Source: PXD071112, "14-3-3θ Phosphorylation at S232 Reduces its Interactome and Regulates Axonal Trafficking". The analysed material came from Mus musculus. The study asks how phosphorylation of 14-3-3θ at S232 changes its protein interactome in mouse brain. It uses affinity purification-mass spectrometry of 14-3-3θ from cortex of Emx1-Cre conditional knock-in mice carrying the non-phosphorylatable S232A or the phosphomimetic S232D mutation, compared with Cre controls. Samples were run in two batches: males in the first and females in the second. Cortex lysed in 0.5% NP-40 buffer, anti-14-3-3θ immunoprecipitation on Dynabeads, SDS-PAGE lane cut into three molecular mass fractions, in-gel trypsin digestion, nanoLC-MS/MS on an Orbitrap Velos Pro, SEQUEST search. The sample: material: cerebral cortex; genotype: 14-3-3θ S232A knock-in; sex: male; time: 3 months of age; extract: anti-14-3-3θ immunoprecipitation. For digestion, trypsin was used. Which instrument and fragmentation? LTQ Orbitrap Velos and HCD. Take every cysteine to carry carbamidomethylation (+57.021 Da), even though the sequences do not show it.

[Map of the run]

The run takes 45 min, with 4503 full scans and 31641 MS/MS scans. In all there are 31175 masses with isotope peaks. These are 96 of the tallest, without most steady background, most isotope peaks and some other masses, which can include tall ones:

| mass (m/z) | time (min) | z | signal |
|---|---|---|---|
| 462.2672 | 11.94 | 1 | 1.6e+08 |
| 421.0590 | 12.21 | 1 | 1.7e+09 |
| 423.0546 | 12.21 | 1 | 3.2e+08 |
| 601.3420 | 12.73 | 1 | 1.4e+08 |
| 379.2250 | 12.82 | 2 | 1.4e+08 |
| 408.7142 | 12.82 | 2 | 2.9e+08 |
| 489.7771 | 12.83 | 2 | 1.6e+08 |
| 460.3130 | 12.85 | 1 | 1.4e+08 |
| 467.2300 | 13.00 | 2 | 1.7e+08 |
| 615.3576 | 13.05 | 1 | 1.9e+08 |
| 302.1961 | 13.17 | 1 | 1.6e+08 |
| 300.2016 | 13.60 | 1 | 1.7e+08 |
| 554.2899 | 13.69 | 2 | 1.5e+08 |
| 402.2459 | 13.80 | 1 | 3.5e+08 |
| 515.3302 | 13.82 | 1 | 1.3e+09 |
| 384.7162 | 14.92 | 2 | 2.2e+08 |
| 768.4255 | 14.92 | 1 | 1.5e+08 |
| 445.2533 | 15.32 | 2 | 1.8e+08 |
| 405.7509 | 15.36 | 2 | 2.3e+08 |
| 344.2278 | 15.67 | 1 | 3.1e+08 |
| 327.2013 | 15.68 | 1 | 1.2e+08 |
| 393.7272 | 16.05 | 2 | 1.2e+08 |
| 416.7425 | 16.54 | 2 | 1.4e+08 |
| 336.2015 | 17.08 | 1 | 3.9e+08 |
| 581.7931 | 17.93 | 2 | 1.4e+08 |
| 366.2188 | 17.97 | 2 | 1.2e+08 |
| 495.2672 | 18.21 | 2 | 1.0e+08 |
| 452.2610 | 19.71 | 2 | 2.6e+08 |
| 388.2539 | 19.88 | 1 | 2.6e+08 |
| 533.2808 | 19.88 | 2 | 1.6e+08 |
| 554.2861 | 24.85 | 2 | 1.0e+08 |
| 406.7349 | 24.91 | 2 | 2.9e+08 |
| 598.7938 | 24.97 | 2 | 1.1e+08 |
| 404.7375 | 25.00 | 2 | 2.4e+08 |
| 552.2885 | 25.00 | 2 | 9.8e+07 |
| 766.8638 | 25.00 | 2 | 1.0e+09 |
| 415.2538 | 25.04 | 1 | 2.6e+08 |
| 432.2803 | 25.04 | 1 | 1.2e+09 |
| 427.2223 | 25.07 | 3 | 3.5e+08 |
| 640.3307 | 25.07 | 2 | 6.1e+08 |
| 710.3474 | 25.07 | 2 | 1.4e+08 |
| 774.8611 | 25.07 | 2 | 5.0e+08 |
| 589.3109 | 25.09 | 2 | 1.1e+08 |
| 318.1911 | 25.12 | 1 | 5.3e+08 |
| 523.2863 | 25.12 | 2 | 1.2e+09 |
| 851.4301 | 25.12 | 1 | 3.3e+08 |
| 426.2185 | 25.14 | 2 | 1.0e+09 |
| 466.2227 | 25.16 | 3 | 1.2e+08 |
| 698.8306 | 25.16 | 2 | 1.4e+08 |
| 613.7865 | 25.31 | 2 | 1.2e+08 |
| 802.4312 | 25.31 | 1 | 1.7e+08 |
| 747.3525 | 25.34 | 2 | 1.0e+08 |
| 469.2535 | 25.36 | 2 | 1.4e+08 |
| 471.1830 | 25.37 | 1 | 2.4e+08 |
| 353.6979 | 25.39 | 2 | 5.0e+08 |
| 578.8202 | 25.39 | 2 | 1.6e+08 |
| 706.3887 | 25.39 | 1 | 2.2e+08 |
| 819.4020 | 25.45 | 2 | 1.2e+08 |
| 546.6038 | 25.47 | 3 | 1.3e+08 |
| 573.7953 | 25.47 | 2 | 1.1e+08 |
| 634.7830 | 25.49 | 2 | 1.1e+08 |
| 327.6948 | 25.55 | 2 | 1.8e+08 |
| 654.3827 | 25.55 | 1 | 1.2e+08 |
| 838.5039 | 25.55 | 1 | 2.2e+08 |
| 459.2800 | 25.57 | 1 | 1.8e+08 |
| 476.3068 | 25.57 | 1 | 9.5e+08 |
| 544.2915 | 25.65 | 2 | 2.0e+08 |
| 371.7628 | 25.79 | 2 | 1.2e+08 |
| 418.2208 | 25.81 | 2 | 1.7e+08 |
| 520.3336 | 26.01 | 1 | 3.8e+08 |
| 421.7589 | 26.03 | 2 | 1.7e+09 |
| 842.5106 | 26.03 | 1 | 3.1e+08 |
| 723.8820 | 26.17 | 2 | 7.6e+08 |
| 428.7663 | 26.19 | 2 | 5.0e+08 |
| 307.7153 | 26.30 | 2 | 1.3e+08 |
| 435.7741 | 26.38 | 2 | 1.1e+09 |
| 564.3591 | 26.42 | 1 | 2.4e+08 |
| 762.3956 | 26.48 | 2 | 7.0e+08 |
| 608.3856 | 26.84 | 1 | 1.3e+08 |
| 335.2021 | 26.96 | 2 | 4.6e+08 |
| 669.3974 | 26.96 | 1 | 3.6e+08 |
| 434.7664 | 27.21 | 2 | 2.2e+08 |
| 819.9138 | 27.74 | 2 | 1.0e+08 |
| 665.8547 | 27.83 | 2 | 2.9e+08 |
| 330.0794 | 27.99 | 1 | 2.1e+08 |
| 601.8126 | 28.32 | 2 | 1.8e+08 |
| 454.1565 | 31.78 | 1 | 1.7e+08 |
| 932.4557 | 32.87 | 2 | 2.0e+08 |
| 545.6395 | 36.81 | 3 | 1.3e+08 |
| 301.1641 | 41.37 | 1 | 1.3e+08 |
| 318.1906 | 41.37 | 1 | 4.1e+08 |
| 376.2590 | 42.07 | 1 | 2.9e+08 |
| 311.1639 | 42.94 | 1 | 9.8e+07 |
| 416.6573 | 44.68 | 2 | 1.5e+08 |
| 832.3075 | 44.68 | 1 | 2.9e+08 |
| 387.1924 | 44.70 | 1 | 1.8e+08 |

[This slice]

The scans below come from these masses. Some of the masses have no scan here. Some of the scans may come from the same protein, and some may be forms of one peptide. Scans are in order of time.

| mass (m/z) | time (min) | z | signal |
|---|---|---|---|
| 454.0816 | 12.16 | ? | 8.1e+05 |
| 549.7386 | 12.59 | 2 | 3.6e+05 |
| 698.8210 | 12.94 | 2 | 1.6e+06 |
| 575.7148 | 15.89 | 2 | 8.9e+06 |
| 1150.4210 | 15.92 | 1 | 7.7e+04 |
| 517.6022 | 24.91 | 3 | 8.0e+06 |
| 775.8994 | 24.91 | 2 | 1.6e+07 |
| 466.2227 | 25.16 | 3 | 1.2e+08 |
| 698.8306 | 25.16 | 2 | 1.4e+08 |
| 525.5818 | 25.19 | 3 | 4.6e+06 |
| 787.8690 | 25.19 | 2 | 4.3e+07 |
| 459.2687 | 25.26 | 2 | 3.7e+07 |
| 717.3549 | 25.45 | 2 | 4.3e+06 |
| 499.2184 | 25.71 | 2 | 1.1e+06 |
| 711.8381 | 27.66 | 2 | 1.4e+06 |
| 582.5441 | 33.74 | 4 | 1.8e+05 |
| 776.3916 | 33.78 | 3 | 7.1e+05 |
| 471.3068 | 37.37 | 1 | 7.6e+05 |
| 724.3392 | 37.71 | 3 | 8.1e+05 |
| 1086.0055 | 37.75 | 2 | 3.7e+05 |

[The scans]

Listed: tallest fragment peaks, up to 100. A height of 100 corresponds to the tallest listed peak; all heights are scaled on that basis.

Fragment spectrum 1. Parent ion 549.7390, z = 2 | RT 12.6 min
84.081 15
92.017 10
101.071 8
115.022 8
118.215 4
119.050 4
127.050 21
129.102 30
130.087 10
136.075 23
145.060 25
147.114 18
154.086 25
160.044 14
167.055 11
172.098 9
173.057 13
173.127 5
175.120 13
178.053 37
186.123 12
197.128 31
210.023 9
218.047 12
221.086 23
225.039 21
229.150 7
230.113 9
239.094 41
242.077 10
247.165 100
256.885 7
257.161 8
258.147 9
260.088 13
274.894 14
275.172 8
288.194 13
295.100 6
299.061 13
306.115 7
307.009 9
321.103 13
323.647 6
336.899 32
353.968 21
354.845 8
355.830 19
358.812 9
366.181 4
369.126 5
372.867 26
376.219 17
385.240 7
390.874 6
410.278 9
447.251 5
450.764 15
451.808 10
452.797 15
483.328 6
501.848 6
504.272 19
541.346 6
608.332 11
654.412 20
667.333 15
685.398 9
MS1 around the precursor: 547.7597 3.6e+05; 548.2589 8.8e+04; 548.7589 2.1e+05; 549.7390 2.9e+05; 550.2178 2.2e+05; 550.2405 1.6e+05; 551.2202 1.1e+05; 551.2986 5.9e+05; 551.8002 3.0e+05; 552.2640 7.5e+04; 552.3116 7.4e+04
Fragment assignments: 84.081 [K-NH3 immonium], 101.071 [Q immonium], 129.102 [y1-H2O], 130.087 [y1-NH3], 136.075 [Y immonium], 145.060 [a2], 147.114 [y1], 173.057 [b2], 242.077 [b3-H2O], 257.161 [y2-H2O], 258.147 [y2-NH3], 260.088 [b3], 275.172 [y2], 376.219 [y3], 447.251 [y4], 504.272 [y5], 667.333 [y6]
Match: GDSGDYGATQK (confidence 0.99)
Protein: Complement C1q subcomponent subunit B (C1qb, P14106)

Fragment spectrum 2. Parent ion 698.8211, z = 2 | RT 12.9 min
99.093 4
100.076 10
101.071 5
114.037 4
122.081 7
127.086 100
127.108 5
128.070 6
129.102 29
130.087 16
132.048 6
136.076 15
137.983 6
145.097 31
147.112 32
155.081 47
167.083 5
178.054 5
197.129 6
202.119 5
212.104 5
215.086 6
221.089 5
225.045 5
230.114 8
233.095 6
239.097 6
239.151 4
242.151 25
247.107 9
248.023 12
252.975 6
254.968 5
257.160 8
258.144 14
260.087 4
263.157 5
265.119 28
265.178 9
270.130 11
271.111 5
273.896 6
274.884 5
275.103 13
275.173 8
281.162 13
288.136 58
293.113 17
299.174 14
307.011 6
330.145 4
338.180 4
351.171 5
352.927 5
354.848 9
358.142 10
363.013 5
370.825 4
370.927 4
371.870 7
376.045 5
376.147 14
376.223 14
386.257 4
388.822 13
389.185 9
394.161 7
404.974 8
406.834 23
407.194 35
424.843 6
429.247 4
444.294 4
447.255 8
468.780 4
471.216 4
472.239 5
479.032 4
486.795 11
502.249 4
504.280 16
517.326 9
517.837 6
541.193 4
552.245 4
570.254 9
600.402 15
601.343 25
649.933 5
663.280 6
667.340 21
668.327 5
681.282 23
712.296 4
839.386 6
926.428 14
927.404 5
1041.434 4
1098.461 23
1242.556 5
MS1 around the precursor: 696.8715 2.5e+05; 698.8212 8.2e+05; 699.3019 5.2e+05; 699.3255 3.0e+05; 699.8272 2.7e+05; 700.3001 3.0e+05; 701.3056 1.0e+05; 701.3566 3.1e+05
Fragment assignments: -
Match: no confident match

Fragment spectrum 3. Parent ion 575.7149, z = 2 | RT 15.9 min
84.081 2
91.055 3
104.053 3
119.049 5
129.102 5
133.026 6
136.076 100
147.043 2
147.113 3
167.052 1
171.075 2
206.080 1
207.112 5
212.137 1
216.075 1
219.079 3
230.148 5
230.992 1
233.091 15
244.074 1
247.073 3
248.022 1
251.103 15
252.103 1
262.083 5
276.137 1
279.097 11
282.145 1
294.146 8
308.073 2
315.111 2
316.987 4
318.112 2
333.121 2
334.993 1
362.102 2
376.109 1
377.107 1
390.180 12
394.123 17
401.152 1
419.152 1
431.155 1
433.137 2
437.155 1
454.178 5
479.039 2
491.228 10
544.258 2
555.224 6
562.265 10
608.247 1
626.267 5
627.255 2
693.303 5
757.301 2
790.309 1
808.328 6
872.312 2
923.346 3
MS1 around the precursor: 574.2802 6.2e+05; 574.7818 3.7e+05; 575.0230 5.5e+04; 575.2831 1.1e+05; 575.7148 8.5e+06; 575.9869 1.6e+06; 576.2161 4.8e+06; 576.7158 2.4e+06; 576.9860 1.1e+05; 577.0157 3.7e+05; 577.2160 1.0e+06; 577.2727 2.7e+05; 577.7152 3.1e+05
Fragment assignments: 84.081 [K-NH3 immonium], 104.053 [M immonium], 129.102 [y1-H2O], 136.076 [Y immonium], 147.113 [y1], 219.079 [internal DM-CO], 230.148 [y2-CH4SO], 244.074 [internal TC-H2O], 247.073 [internal DM], 251.103 [a2], 262.083 [internal TC], 276.137 [y2-H2O], 279.097 [b2], 294.146 [y2], 308.073 [internal CM[Oxidation]], 315.111 [internal ATC-H2O], 318.112 [internal DMA], 333.121 [internal ATC], 362.102 [internal DDM], 376.109 [b3-H2O], 390.180 [y3-CH4SO], 394.123 [b3], 433.137 [internal DDMA], 437.155 [y3-NH3], 454.178 [y3], 491.228 [y4-CH4SO], 555.224 [y4], 562.265 [y5-CH4SO], 608.247 [y5-H2O], 626.267 [y5], 693.303 [y6-CH4SO], 757.301 [y6], 808.328 [y7-CH4SO]
Match: YDDMATCM[Oxidation]K (confidence 0.99)
Protein: 14-3-3 protein theta (Ywhaq, P68254)

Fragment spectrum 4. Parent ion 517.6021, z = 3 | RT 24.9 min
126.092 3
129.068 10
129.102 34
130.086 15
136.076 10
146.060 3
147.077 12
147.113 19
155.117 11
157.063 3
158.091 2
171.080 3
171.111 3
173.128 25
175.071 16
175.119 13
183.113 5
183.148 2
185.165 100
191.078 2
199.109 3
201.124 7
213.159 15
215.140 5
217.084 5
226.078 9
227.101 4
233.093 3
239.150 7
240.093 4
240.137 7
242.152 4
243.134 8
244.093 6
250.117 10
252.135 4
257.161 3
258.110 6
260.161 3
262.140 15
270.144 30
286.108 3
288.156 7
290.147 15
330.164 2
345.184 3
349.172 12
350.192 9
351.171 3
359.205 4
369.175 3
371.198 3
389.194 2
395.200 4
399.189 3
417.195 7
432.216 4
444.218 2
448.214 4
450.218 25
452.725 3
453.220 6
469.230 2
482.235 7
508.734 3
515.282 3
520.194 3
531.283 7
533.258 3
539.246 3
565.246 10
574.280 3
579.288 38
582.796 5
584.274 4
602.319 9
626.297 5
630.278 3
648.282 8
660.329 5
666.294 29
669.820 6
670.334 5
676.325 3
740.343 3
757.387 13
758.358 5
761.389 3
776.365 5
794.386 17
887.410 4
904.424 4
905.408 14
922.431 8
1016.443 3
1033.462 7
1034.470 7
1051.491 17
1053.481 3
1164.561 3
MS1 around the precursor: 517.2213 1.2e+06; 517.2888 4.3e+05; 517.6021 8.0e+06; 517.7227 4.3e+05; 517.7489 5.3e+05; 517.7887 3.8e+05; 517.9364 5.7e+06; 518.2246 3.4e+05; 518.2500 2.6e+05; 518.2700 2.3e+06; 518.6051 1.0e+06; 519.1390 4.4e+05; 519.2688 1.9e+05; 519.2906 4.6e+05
Fragment assignments: 129.102 [y1-H2O], 130.086 [y1-NH3], 147.077 [internal SS-CO], 147.113 [y1], 173.128 [internal IS-CO], 175.071 [internal SS], 183.113 [internal IS-H2O], 185.165 [a2], 201.124 [internal IS], 213.159 [b2], 215.140 [internal IE-CO], 217.084 [internal TD], 243.134 [internal IE], 257.161 [internal QK], 258.110 [internal EQ], 262.140 [y2], 270.144 [internal ISS-H2O], 288.156 [internal ISS], 330.164 [internal SIE], 349.172 [y3], 417.195 [internal SSIE], 450.218 [y4], 452.725 [y8-H2O^2], 453.220 [y8-NH3^2], 565.246 [y5], 574.280 [y10-NH3^2], 582.796 [y10^2], 626.297 [y11^2], 648.282 [y6-H2O], 666.294 [y6], 669.820 [y12^2], 776.365 [y7-H2O], 794.386 [y7], 904.424 [y8-H2O], 905.408 [y8-NH3], 1033.462 [y9-H2O], 1034.470 [y9-NH3], 1051.491 [y9], 1164.561 [y10]
Match: VISSIEQKTDTSDK (confidence 0.99)
Protein: 14-3-3 protein theta (Ywhaq, P68254)

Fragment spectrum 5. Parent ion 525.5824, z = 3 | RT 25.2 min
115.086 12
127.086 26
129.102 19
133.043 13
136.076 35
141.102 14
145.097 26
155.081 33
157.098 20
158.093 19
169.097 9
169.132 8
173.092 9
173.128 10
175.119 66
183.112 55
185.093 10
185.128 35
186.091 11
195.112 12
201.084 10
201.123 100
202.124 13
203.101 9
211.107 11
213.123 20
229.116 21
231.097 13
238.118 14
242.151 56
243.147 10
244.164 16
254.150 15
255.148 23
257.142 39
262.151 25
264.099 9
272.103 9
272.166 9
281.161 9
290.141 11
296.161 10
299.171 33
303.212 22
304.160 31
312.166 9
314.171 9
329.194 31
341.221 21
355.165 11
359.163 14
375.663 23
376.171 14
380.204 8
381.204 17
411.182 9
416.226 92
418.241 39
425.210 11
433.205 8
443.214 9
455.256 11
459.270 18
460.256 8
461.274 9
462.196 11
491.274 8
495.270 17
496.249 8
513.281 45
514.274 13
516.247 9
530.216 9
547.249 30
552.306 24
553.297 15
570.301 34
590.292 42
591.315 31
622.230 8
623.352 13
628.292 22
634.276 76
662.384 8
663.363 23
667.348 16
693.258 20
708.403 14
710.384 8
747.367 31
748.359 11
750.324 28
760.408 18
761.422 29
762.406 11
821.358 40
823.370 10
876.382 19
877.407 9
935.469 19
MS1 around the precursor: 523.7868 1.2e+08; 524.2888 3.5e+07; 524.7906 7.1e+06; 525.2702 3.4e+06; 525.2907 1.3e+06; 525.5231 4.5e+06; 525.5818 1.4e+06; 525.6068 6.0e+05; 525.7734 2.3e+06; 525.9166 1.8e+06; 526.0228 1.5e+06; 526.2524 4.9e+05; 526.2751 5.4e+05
Fragment assignments: 158.093 [y1-NH3], 175.119 [y1], 185.128 [a2], 195.112 [b2-H2O], 213.123 [b2], 296.161 [b3-H2O], 304.160 [y2], 314.171 [b3], 433.205 [y3], 443.214 [b4], 530.216 [y4-NH3], 547.249 [y4], 628.292 [b6], 634.276 [y5], 747.367 [y6]
Match: [Acetyl]-AVTEQGAELSNEER (confidence 0.85)
Protein: 14-3-3 protein theta (Ywhaq, P68254)

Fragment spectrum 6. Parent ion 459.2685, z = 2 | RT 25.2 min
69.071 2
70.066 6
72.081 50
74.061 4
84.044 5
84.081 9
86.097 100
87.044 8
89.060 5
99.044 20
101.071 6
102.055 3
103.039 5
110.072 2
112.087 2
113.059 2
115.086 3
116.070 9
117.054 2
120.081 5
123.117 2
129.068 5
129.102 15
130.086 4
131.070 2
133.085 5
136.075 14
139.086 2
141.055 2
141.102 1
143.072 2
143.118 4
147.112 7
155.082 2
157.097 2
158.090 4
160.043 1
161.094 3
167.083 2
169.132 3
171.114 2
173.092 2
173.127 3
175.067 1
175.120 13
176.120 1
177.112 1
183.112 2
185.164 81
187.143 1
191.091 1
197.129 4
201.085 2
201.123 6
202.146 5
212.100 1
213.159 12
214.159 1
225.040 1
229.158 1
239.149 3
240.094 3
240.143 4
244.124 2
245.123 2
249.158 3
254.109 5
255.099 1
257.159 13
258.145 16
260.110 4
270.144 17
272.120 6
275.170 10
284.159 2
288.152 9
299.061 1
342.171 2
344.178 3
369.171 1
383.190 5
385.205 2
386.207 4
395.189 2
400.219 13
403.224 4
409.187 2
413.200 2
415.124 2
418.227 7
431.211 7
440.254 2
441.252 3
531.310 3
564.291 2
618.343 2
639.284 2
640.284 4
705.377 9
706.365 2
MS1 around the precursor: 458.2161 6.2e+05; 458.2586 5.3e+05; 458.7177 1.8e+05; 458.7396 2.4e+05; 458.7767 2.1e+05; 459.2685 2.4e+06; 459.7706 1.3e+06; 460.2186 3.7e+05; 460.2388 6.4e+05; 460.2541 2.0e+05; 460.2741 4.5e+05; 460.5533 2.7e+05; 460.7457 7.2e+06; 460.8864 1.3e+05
Relative to scan 4, this peptide measures about 633.26 Da lighter. The peaks in common include that scan's b2 and y1. Shifted by that mass: that scan's y9 to 418.227 (y3 here), y10 to 531.310 (y4 here).
Fragment assignments: 72.081 [V immonium], 84.044 [Q-NH3 immonium], 84.081 [K-NH3 immonium], 86.097 [L/I immonium], 101.071 [Q immonium], 129.102 [y1-H2O], 130.086 [y1-NH3], 147.112 [y1], 173.127 [internal IS-CO], 183.112 [internal IS-H2O], 185.164 [a2], 201.123 [internal IS], 213.159 [b2], 257.159 [y2-H2O], 258.145 [y2-NH3], 270.144 [internal ISS-H2O], 275.170 [y2], 288.152 [internal ISS], 344.178 [internal SIE[Methyl]], 385.205 [internal IE[Methyl]Q], 400.219 [y3-H2O], 418.227 [y3], 431.211 [internal SSIE[Methyl]], 531.310 [y4], 618.343 [y5], 705.377 [y6]
Match: VISSIE[Methyl]QK (confidence 0.80); VLSSIE[Methyl]QK (confidence 0.10)
The sequence fits with Ile and with Leu.
Protein: 14-3-3 protein theta (Ywhaq, P68254) (or a close relative)

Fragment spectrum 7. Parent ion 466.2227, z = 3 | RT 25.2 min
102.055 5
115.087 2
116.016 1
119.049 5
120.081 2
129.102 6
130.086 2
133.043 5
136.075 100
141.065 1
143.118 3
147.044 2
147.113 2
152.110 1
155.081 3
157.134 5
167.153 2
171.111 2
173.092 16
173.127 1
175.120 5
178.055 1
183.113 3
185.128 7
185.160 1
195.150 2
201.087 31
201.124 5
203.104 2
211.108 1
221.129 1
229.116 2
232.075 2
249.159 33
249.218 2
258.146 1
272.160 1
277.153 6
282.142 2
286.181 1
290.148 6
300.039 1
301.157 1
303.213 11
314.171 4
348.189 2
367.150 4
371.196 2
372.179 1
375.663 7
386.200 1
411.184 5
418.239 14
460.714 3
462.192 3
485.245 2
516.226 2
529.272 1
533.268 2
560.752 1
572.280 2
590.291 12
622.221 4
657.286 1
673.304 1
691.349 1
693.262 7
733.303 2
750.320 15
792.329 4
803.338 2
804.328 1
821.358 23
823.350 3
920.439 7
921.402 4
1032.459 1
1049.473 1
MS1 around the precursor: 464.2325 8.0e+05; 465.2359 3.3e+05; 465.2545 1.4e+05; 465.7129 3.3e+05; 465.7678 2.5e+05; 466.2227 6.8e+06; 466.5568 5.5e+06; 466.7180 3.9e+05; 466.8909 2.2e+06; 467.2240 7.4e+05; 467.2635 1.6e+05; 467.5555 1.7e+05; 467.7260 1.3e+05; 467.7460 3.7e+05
Fragment assignments: 102.055 [E immonium], 129.102 [y1-H2O], 130.086 [y1-NH3], 133.043 [C(cam) immonium], 136.075 [Y immonium], 143.118 [internal VA-CO], 147.113 [y1], 152.110 [y2^2], 157.134 [internal LA-CO], 171.111 [internal VA], 173.092 [internal AE-CO], 185.128 [internal LA], 201.087 [internal AE], 201.124 [internal EV-CO], 211.108 [internal EV-H2O], 229.116 [internal EV], 232.075 [internal AC], 249.159 [a2], 277.153 [b2], 303.213 [y2], 314.171 [internal LAE], 348.189 [b3], 367.150 [y6-NH3^2], 375.663 [y6^2], 411.184 [y7^2], 418.239 [y3], 460.714 [y8^2], 516.226 [y9-H2O^2], 533.268 [y4], 560.752 [y10^2], 572.280 [y5-H2O], 590.291 [y5], 733.303 [y6-NH3], 750.320 [y6], 803.338 [y7-H2O], 804.328 [y7-NH3], 821.358 [y7], 920.439 [y8], 1032.459 [y9-NH3], 1049.473 [y9]
Match: YLAEVACGDDRK (confidence 0.99)
Protein: 14-3-3 protein theta (Ywhaq, P68254)

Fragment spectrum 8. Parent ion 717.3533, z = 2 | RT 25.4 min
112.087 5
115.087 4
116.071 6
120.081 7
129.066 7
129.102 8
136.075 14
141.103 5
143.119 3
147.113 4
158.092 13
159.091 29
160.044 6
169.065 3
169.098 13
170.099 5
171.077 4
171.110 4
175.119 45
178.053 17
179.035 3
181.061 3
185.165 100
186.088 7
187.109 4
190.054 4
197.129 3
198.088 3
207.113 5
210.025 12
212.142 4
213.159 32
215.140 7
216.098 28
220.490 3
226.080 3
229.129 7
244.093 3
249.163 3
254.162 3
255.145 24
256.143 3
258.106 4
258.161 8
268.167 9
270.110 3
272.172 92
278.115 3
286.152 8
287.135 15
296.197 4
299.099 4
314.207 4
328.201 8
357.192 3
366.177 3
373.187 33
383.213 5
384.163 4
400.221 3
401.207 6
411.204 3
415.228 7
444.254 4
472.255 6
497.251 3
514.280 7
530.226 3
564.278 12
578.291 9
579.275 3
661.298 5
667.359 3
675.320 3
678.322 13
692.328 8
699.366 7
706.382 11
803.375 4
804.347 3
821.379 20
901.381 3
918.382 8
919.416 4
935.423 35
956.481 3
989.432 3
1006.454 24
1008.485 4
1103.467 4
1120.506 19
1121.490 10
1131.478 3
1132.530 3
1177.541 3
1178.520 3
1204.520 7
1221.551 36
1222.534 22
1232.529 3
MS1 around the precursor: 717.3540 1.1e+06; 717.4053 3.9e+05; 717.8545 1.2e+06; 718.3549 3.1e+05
Fragment assignments: 112.087 [R-NH3 immonium], 136.075 [Y immonium], 158.092 [y1-NH3], 175.119 [y1], 185.165 [a2], 186.088 [internal NA], 197.129 [internal IT-H2O], 198.088 [internal TN-H2O], 213.159 [b2], 215.140 [internal IT], 216.098 [internal TN], 254.162 [y2-H2O], 255.145 [y2-NH3], 258.106 [internal NE[Methyl]], 272.172 [y2], 278.115 [internal NY], 287.135 [internal TNA], 296.197 [b3-H2O], 314.207 [b3], 400.221 [internal ITNA], 564.278 [y4], 661.298 [y5-NH3], 678.322 [y5], 803.375 [y6-H2O], 804.347 [y6-NH3], 821.379 [y6], 935.423 [y7], 989.432 [y8-NH3], 1006.454 [y8], 1103.467 [y9-NH3], 1120.506 [y9], 1204.520 [y10-NH3], 1221.551 [y10]
Match: VITNANE[Methyl]NYEPR (confidence 0.75); VITNANENYE[Methyl]PR (confidence 0.15)
The peaks do not settle the modification site.
Protein: Complement C1q subcomponent subunit B (C1qb, P14106)

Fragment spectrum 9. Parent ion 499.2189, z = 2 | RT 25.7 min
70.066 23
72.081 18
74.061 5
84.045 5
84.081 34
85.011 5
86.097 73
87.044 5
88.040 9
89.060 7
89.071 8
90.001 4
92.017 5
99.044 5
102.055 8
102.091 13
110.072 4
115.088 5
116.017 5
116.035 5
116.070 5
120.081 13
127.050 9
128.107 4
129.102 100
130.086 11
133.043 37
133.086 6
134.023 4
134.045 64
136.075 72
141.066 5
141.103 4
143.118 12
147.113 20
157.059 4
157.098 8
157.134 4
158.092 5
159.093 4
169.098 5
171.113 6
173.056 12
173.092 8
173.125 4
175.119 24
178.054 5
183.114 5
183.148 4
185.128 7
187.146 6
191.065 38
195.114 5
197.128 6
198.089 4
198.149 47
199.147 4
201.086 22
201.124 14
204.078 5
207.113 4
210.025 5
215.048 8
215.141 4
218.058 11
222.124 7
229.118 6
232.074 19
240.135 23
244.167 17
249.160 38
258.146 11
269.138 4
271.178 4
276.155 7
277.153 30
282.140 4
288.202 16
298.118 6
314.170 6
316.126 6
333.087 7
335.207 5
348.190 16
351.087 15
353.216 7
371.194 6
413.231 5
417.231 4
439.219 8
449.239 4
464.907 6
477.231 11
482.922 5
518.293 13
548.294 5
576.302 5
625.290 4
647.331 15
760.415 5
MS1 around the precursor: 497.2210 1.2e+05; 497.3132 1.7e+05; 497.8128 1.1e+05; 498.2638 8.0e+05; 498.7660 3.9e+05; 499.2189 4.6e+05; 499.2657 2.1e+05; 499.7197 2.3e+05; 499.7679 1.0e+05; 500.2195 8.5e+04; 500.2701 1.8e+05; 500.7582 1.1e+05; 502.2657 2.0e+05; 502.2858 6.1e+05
Compared with scan 7, the neutral mass is about 399.22 Da lighter. Recurring here: that scan's b2 and b3. Shifted by that mass: scan 7's y4 to 134.045 (y1 here), y5 to 191.065 (y2 here).
Fragment assignments: 72.081 [V immonium], 84.045 [E-H2O immonium], 86.097 [L/I immonium], 88.040 [D immonium], 102.055 [E immonium], 116.035 [y1-H2O], 133.043 [C(cam) immonium], 134.045 [y1], 136.075 [Y immonium], 173.056 [y2-H2O], 191.065 [y2], 249.160 [a2], 277.153 [b2], 314.170 [internal LAE], 333.087 [y3-H2O], 348.190 [b3], 371.194 [internal AEVA], 449.239 [a4], 477.231 [b4], 576.302 [b5], 647.331 [b6]
Match: YLAEVACGD (confidence 0.99)
Protein: 14-3-3 protein theta (Ywhaq, P68254)

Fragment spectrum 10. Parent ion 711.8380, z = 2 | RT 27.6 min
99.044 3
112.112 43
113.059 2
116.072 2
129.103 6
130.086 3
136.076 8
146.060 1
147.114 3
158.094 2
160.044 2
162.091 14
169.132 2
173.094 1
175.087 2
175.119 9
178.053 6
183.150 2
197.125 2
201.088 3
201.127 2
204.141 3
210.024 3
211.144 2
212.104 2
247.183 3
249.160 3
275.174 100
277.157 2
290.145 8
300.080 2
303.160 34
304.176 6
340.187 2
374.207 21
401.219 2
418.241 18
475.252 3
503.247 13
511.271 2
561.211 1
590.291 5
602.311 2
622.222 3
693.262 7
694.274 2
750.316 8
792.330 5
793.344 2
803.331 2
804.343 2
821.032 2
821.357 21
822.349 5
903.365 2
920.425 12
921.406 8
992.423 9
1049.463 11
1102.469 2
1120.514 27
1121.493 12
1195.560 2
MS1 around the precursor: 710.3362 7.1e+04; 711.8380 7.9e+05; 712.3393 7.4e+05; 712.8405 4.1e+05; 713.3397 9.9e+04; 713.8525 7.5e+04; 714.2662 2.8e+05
Relative to scan 7, the neutral mass is about 26.02 Da heavier. Recurring here: that scan's y1, y3, y5, y6, y7, y8 and y9. Moved by the same mass: that scan's b3 to 374.207.
Fragment assignments: 129.103 [y1-H2O], 130.086 [y1-NH3], 136.076 [Y immonium], 147.114 [y1], 162.091 [a1], 173.094 [internal AE-CO], 201.088 [internal AE], 275.174 [a2], 374.207 [b3], 401.219 [y3-NH3], 418.241 [y3], 475.252 [a4], 503.247 [b4], 590.291 [y5], 602.311 [b5], 750.316 [y6], 803.331 [y7-H2O], 804.343 [y7-NH3], 821.357 [y7], 920.425 [y8], 1049.463 [y9], 1102.469 [b10-H2O], 1120.514 [y10]
Match: [Delta:H(2)C(2)]-YLAEVACGDDRK (confidence 0.90)
Protein: 14-3-3 protein theta (Ywhaq, P68254)

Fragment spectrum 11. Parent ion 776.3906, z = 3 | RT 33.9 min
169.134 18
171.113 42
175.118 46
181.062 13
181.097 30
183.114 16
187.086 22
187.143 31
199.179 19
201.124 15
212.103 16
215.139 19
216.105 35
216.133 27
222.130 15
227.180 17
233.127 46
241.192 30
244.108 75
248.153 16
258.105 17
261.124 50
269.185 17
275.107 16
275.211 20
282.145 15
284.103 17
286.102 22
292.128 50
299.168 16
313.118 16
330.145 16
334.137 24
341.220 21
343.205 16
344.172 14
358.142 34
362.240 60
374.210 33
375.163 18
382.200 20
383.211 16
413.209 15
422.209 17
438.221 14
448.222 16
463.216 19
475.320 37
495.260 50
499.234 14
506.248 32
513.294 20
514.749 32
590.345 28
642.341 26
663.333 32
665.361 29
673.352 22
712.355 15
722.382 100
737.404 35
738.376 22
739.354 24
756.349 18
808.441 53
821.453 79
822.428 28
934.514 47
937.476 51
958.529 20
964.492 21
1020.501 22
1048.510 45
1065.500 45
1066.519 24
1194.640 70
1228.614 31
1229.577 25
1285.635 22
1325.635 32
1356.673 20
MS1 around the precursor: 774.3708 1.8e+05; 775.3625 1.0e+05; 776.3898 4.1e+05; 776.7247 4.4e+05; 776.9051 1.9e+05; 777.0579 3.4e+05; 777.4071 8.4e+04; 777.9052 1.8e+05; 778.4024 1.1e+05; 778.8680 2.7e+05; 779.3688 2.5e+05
Fragment assignments: 171.113 [b1], 248.153 [b4-H2O^2], 275.211 [y2], 282.145 [b2-NH3], 292.128 [internal GAY], 299.168 [b2], 334.137 [internal AFD], 362.240 [y3], 382.200 [b3-H2O], 413.209 [b7-H2O^2], 422.209 [b7^2], 463.216 [internal FDIS], 475.320 [y4], 513.294 [b4], 514.749 [b9^2], 590.345 [y5], 642.341 [b5], 737.404 [y6], 738.376 [b6-H2O], 739.354 [b6-NH3], 808.441 [y7], 937.476 [y8], 1048.510 [y9-NH3], 1228.614 [y10], 1356.673 [y12]
Match: [Acetyl]-KQTIENSQGAYQEAFDISKK (confidence 0.90)
Protein: 14-3-3 protein theta (Ywhaq, P68254)

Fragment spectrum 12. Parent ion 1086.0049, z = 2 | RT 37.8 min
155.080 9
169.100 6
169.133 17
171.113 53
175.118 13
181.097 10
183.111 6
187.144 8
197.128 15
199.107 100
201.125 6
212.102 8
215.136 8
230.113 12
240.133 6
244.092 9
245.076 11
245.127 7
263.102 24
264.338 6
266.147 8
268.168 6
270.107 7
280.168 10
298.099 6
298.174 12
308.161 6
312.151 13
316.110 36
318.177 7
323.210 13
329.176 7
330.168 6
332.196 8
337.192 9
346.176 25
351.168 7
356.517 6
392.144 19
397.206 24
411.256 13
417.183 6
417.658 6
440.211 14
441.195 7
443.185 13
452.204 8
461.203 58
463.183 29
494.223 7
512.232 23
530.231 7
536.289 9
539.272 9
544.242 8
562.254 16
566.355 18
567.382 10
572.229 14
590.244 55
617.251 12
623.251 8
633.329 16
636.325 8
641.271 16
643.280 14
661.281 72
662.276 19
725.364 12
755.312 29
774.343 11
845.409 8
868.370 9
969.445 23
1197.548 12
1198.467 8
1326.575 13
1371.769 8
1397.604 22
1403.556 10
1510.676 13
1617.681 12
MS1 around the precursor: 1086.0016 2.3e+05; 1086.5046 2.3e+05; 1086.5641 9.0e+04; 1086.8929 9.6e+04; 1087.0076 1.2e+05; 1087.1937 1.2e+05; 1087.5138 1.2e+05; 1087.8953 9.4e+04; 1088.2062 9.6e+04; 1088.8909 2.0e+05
Fragment assignments: 171.113 [a2], 181.097 [b2-H2O], 187.144 [internal TL-CO], 197.128 [internal TL-H2O], 199.107 [b2], 215.136 [internal TL], 244.092 [internal NE], 245.076 [internal DE], 263.102 [internal FD], 316.110 [internal DEA], 318.177 [a3], 346.176 [b3], 392.144 [internal FDE], 397.206 [y3], 443.185 [b4-H2O], 461.203 [b4], 463.183 [internal AFDE], 494.223 [y4-H2O], 512.232 [y4], 572.229 [b5-H2O], 590.244 [b5], 641.271 [y5], 643.280 [b6-H2O], 661.281 [b6], 755.312 [y6], 845.409 [b8], 969.445 [y8], 1197.548 [y10]
Match: [Delta:H(2)C(2)]-TAFDEAIAELDTLNEDSYK (confidence 0.90)
Protein: 14-3-3 protein theta (Ywhaq, P68254)

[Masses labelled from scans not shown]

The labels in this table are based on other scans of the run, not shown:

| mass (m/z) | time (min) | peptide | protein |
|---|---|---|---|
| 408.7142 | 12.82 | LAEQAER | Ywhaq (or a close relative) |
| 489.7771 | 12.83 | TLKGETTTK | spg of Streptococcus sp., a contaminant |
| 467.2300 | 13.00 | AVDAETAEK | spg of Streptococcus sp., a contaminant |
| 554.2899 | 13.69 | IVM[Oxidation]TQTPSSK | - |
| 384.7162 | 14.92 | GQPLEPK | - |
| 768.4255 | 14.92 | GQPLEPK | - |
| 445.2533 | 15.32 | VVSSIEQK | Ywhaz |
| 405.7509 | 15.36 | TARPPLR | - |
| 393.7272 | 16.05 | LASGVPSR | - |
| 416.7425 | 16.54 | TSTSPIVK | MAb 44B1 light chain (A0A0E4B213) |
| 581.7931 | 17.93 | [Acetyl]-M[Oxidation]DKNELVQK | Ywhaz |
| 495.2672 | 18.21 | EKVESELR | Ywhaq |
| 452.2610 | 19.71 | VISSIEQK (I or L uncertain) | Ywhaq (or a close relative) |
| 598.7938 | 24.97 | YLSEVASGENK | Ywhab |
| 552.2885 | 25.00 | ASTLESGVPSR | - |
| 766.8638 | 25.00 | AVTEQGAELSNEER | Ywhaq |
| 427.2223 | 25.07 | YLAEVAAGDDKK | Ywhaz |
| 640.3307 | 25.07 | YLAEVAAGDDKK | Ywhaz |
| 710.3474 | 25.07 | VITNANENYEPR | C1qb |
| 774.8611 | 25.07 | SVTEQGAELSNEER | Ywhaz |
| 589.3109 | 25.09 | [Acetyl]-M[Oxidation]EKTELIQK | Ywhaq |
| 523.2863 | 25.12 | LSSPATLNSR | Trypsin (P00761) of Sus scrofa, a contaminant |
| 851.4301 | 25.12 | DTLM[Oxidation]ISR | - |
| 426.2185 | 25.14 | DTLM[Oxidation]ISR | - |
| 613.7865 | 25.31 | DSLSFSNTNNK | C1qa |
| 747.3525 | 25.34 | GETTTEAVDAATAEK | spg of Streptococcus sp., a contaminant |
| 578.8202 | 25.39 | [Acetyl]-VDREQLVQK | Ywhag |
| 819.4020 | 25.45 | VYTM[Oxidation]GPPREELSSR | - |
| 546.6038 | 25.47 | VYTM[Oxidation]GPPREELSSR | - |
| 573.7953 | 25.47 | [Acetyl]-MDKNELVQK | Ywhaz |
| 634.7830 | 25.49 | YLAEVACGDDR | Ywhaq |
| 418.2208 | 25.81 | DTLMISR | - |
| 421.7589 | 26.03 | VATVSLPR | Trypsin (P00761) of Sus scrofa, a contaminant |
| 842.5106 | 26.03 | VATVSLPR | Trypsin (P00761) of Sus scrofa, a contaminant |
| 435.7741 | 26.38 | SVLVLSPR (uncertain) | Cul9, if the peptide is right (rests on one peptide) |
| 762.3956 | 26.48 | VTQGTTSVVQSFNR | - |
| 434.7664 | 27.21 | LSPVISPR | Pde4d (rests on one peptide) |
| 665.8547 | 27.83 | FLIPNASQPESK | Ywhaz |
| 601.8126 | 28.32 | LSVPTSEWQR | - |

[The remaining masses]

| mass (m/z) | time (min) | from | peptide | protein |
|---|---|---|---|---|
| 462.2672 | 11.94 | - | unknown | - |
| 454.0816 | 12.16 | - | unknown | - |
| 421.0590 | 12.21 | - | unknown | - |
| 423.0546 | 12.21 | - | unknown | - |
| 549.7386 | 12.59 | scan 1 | GDSGDYGATQK | C1qb |
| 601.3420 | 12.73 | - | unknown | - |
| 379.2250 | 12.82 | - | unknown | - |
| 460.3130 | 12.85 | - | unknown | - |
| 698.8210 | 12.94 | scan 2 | unknown | - |
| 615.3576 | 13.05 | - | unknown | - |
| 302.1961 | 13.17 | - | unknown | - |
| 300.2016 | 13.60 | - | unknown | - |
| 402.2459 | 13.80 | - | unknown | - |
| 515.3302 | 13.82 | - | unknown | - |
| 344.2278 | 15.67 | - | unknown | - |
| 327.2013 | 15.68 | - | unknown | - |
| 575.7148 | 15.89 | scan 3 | YDDMATCM[Oxidation]K | Ywhaq |
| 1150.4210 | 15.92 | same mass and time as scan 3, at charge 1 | YDDMATCM[Oxidation]K | Ywhaq |
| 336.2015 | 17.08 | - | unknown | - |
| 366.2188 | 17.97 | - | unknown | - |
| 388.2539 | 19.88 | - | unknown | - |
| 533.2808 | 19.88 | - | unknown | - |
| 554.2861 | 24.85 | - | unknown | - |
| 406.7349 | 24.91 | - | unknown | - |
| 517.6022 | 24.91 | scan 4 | VISSIEQKTDTSDK | Ywhaq |
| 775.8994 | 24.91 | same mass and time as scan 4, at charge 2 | VISSIEQKTDTSDK | Ywhaq |
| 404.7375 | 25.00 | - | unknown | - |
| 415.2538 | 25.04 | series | probably a PEG-type polymer or detergent, in a series 44.026 Da apart in neutral mass | - |
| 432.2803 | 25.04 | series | probably a PEG-type polymer or detergent, in a series 44.026 Da apart in neutral mass | - |
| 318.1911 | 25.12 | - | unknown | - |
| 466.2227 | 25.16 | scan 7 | YLAEVACGDDRK | Ywhaq |
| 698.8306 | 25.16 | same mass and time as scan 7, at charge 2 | YLAEVACGDDRK | Ywhaq |
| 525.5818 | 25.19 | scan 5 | [Acetyl]-AVTEQGAELSNEER | Ywhaq |
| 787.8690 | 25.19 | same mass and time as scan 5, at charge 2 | [Acetyl]-AVTEQGAELSNEER | Ywhaq |
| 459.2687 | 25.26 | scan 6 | VISSIE[Methyl]QK (I or L uncertain) | Ywhaq (or a close relative) |
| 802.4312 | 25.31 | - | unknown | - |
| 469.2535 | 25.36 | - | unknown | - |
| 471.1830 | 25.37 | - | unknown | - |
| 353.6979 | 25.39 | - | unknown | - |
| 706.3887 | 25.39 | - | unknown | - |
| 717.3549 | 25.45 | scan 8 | VITNANE[Methyl]NYEPR (site uncertain) | C1qb |
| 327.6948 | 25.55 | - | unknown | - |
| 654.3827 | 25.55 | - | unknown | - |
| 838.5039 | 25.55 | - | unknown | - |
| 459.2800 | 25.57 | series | probably a PEG-type polymer or detergent, in a series 44.026 Da apart in neutral mass | - |
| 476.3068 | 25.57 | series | probably a PEG-type polymer or detergent, in a series 44.026 Da apart in neutral mass | - |
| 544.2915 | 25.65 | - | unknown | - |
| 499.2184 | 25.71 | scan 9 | YLAEVACGD | Ywhaq |
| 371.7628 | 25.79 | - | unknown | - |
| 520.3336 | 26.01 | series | probably a PEG-type polymer or detergent, in a series 44.026 Da apart in neutral mass | - |
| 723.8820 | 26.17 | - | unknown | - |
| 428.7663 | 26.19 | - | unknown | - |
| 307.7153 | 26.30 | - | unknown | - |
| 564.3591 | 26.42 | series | probably a PEG-type polymer or detergent, in a series 44.026 Da apart in neutral mass | - |
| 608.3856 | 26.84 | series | probably a PEG-type polymer or detergent, in a series 44.026 Da apart in neutral mass | - |
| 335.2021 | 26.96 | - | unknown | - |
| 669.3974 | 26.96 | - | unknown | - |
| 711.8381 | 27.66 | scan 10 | [Delta:H(2)C(2)]-YLAEVACGDDRK | Ywhaq |
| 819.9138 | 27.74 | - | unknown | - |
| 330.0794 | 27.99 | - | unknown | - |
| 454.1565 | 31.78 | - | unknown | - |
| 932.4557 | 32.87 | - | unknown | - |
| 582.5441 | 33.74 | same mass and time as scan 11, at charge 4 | [Acetyl]-KQTIENSQGAYQEAFDISKK | Ywhaq |
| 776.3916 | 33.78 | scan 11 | [Acetyl]-KQTIENSQGAYQEAFDISKK | Ywhaq |
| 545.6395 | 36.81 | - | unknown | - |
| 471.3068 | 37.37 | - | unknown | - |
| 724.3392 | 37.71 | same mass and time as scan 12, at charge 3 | [Delta:H(2)C(2)]-TAFDEAIAELDTLNEDSYK | Ywhaq |
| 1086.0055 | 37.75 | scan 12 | [Delta:H(2)C(2)]-TAFDEAIAELDTLNEDSYK | Ywhaq |
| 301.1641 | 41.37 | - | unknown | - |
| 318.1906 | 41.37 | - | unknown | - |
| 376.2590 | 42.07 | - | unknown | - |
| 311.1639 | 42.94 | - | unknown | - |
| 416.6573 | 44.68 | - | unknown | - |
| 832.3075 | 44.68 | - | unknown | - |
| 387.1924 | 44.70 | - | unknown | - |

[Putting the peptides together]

- Scans 1 and 8: 2 peptides of Complement C1q subcomponent subunit B (C1qb, P14106). These scans cover residues 109-119 and 143-154 of its 253 residues.
- Scans 3, 4, 5, 6, 7, 9, 10, 11 and 12: 8 peptides of 14-3-3 protein theta (Ywhaq, P68254). These scans cover residues 19-41, 61-74, 128-158 and 194-212 of its 245 residues. 1 of the peptides could also come from a close relative.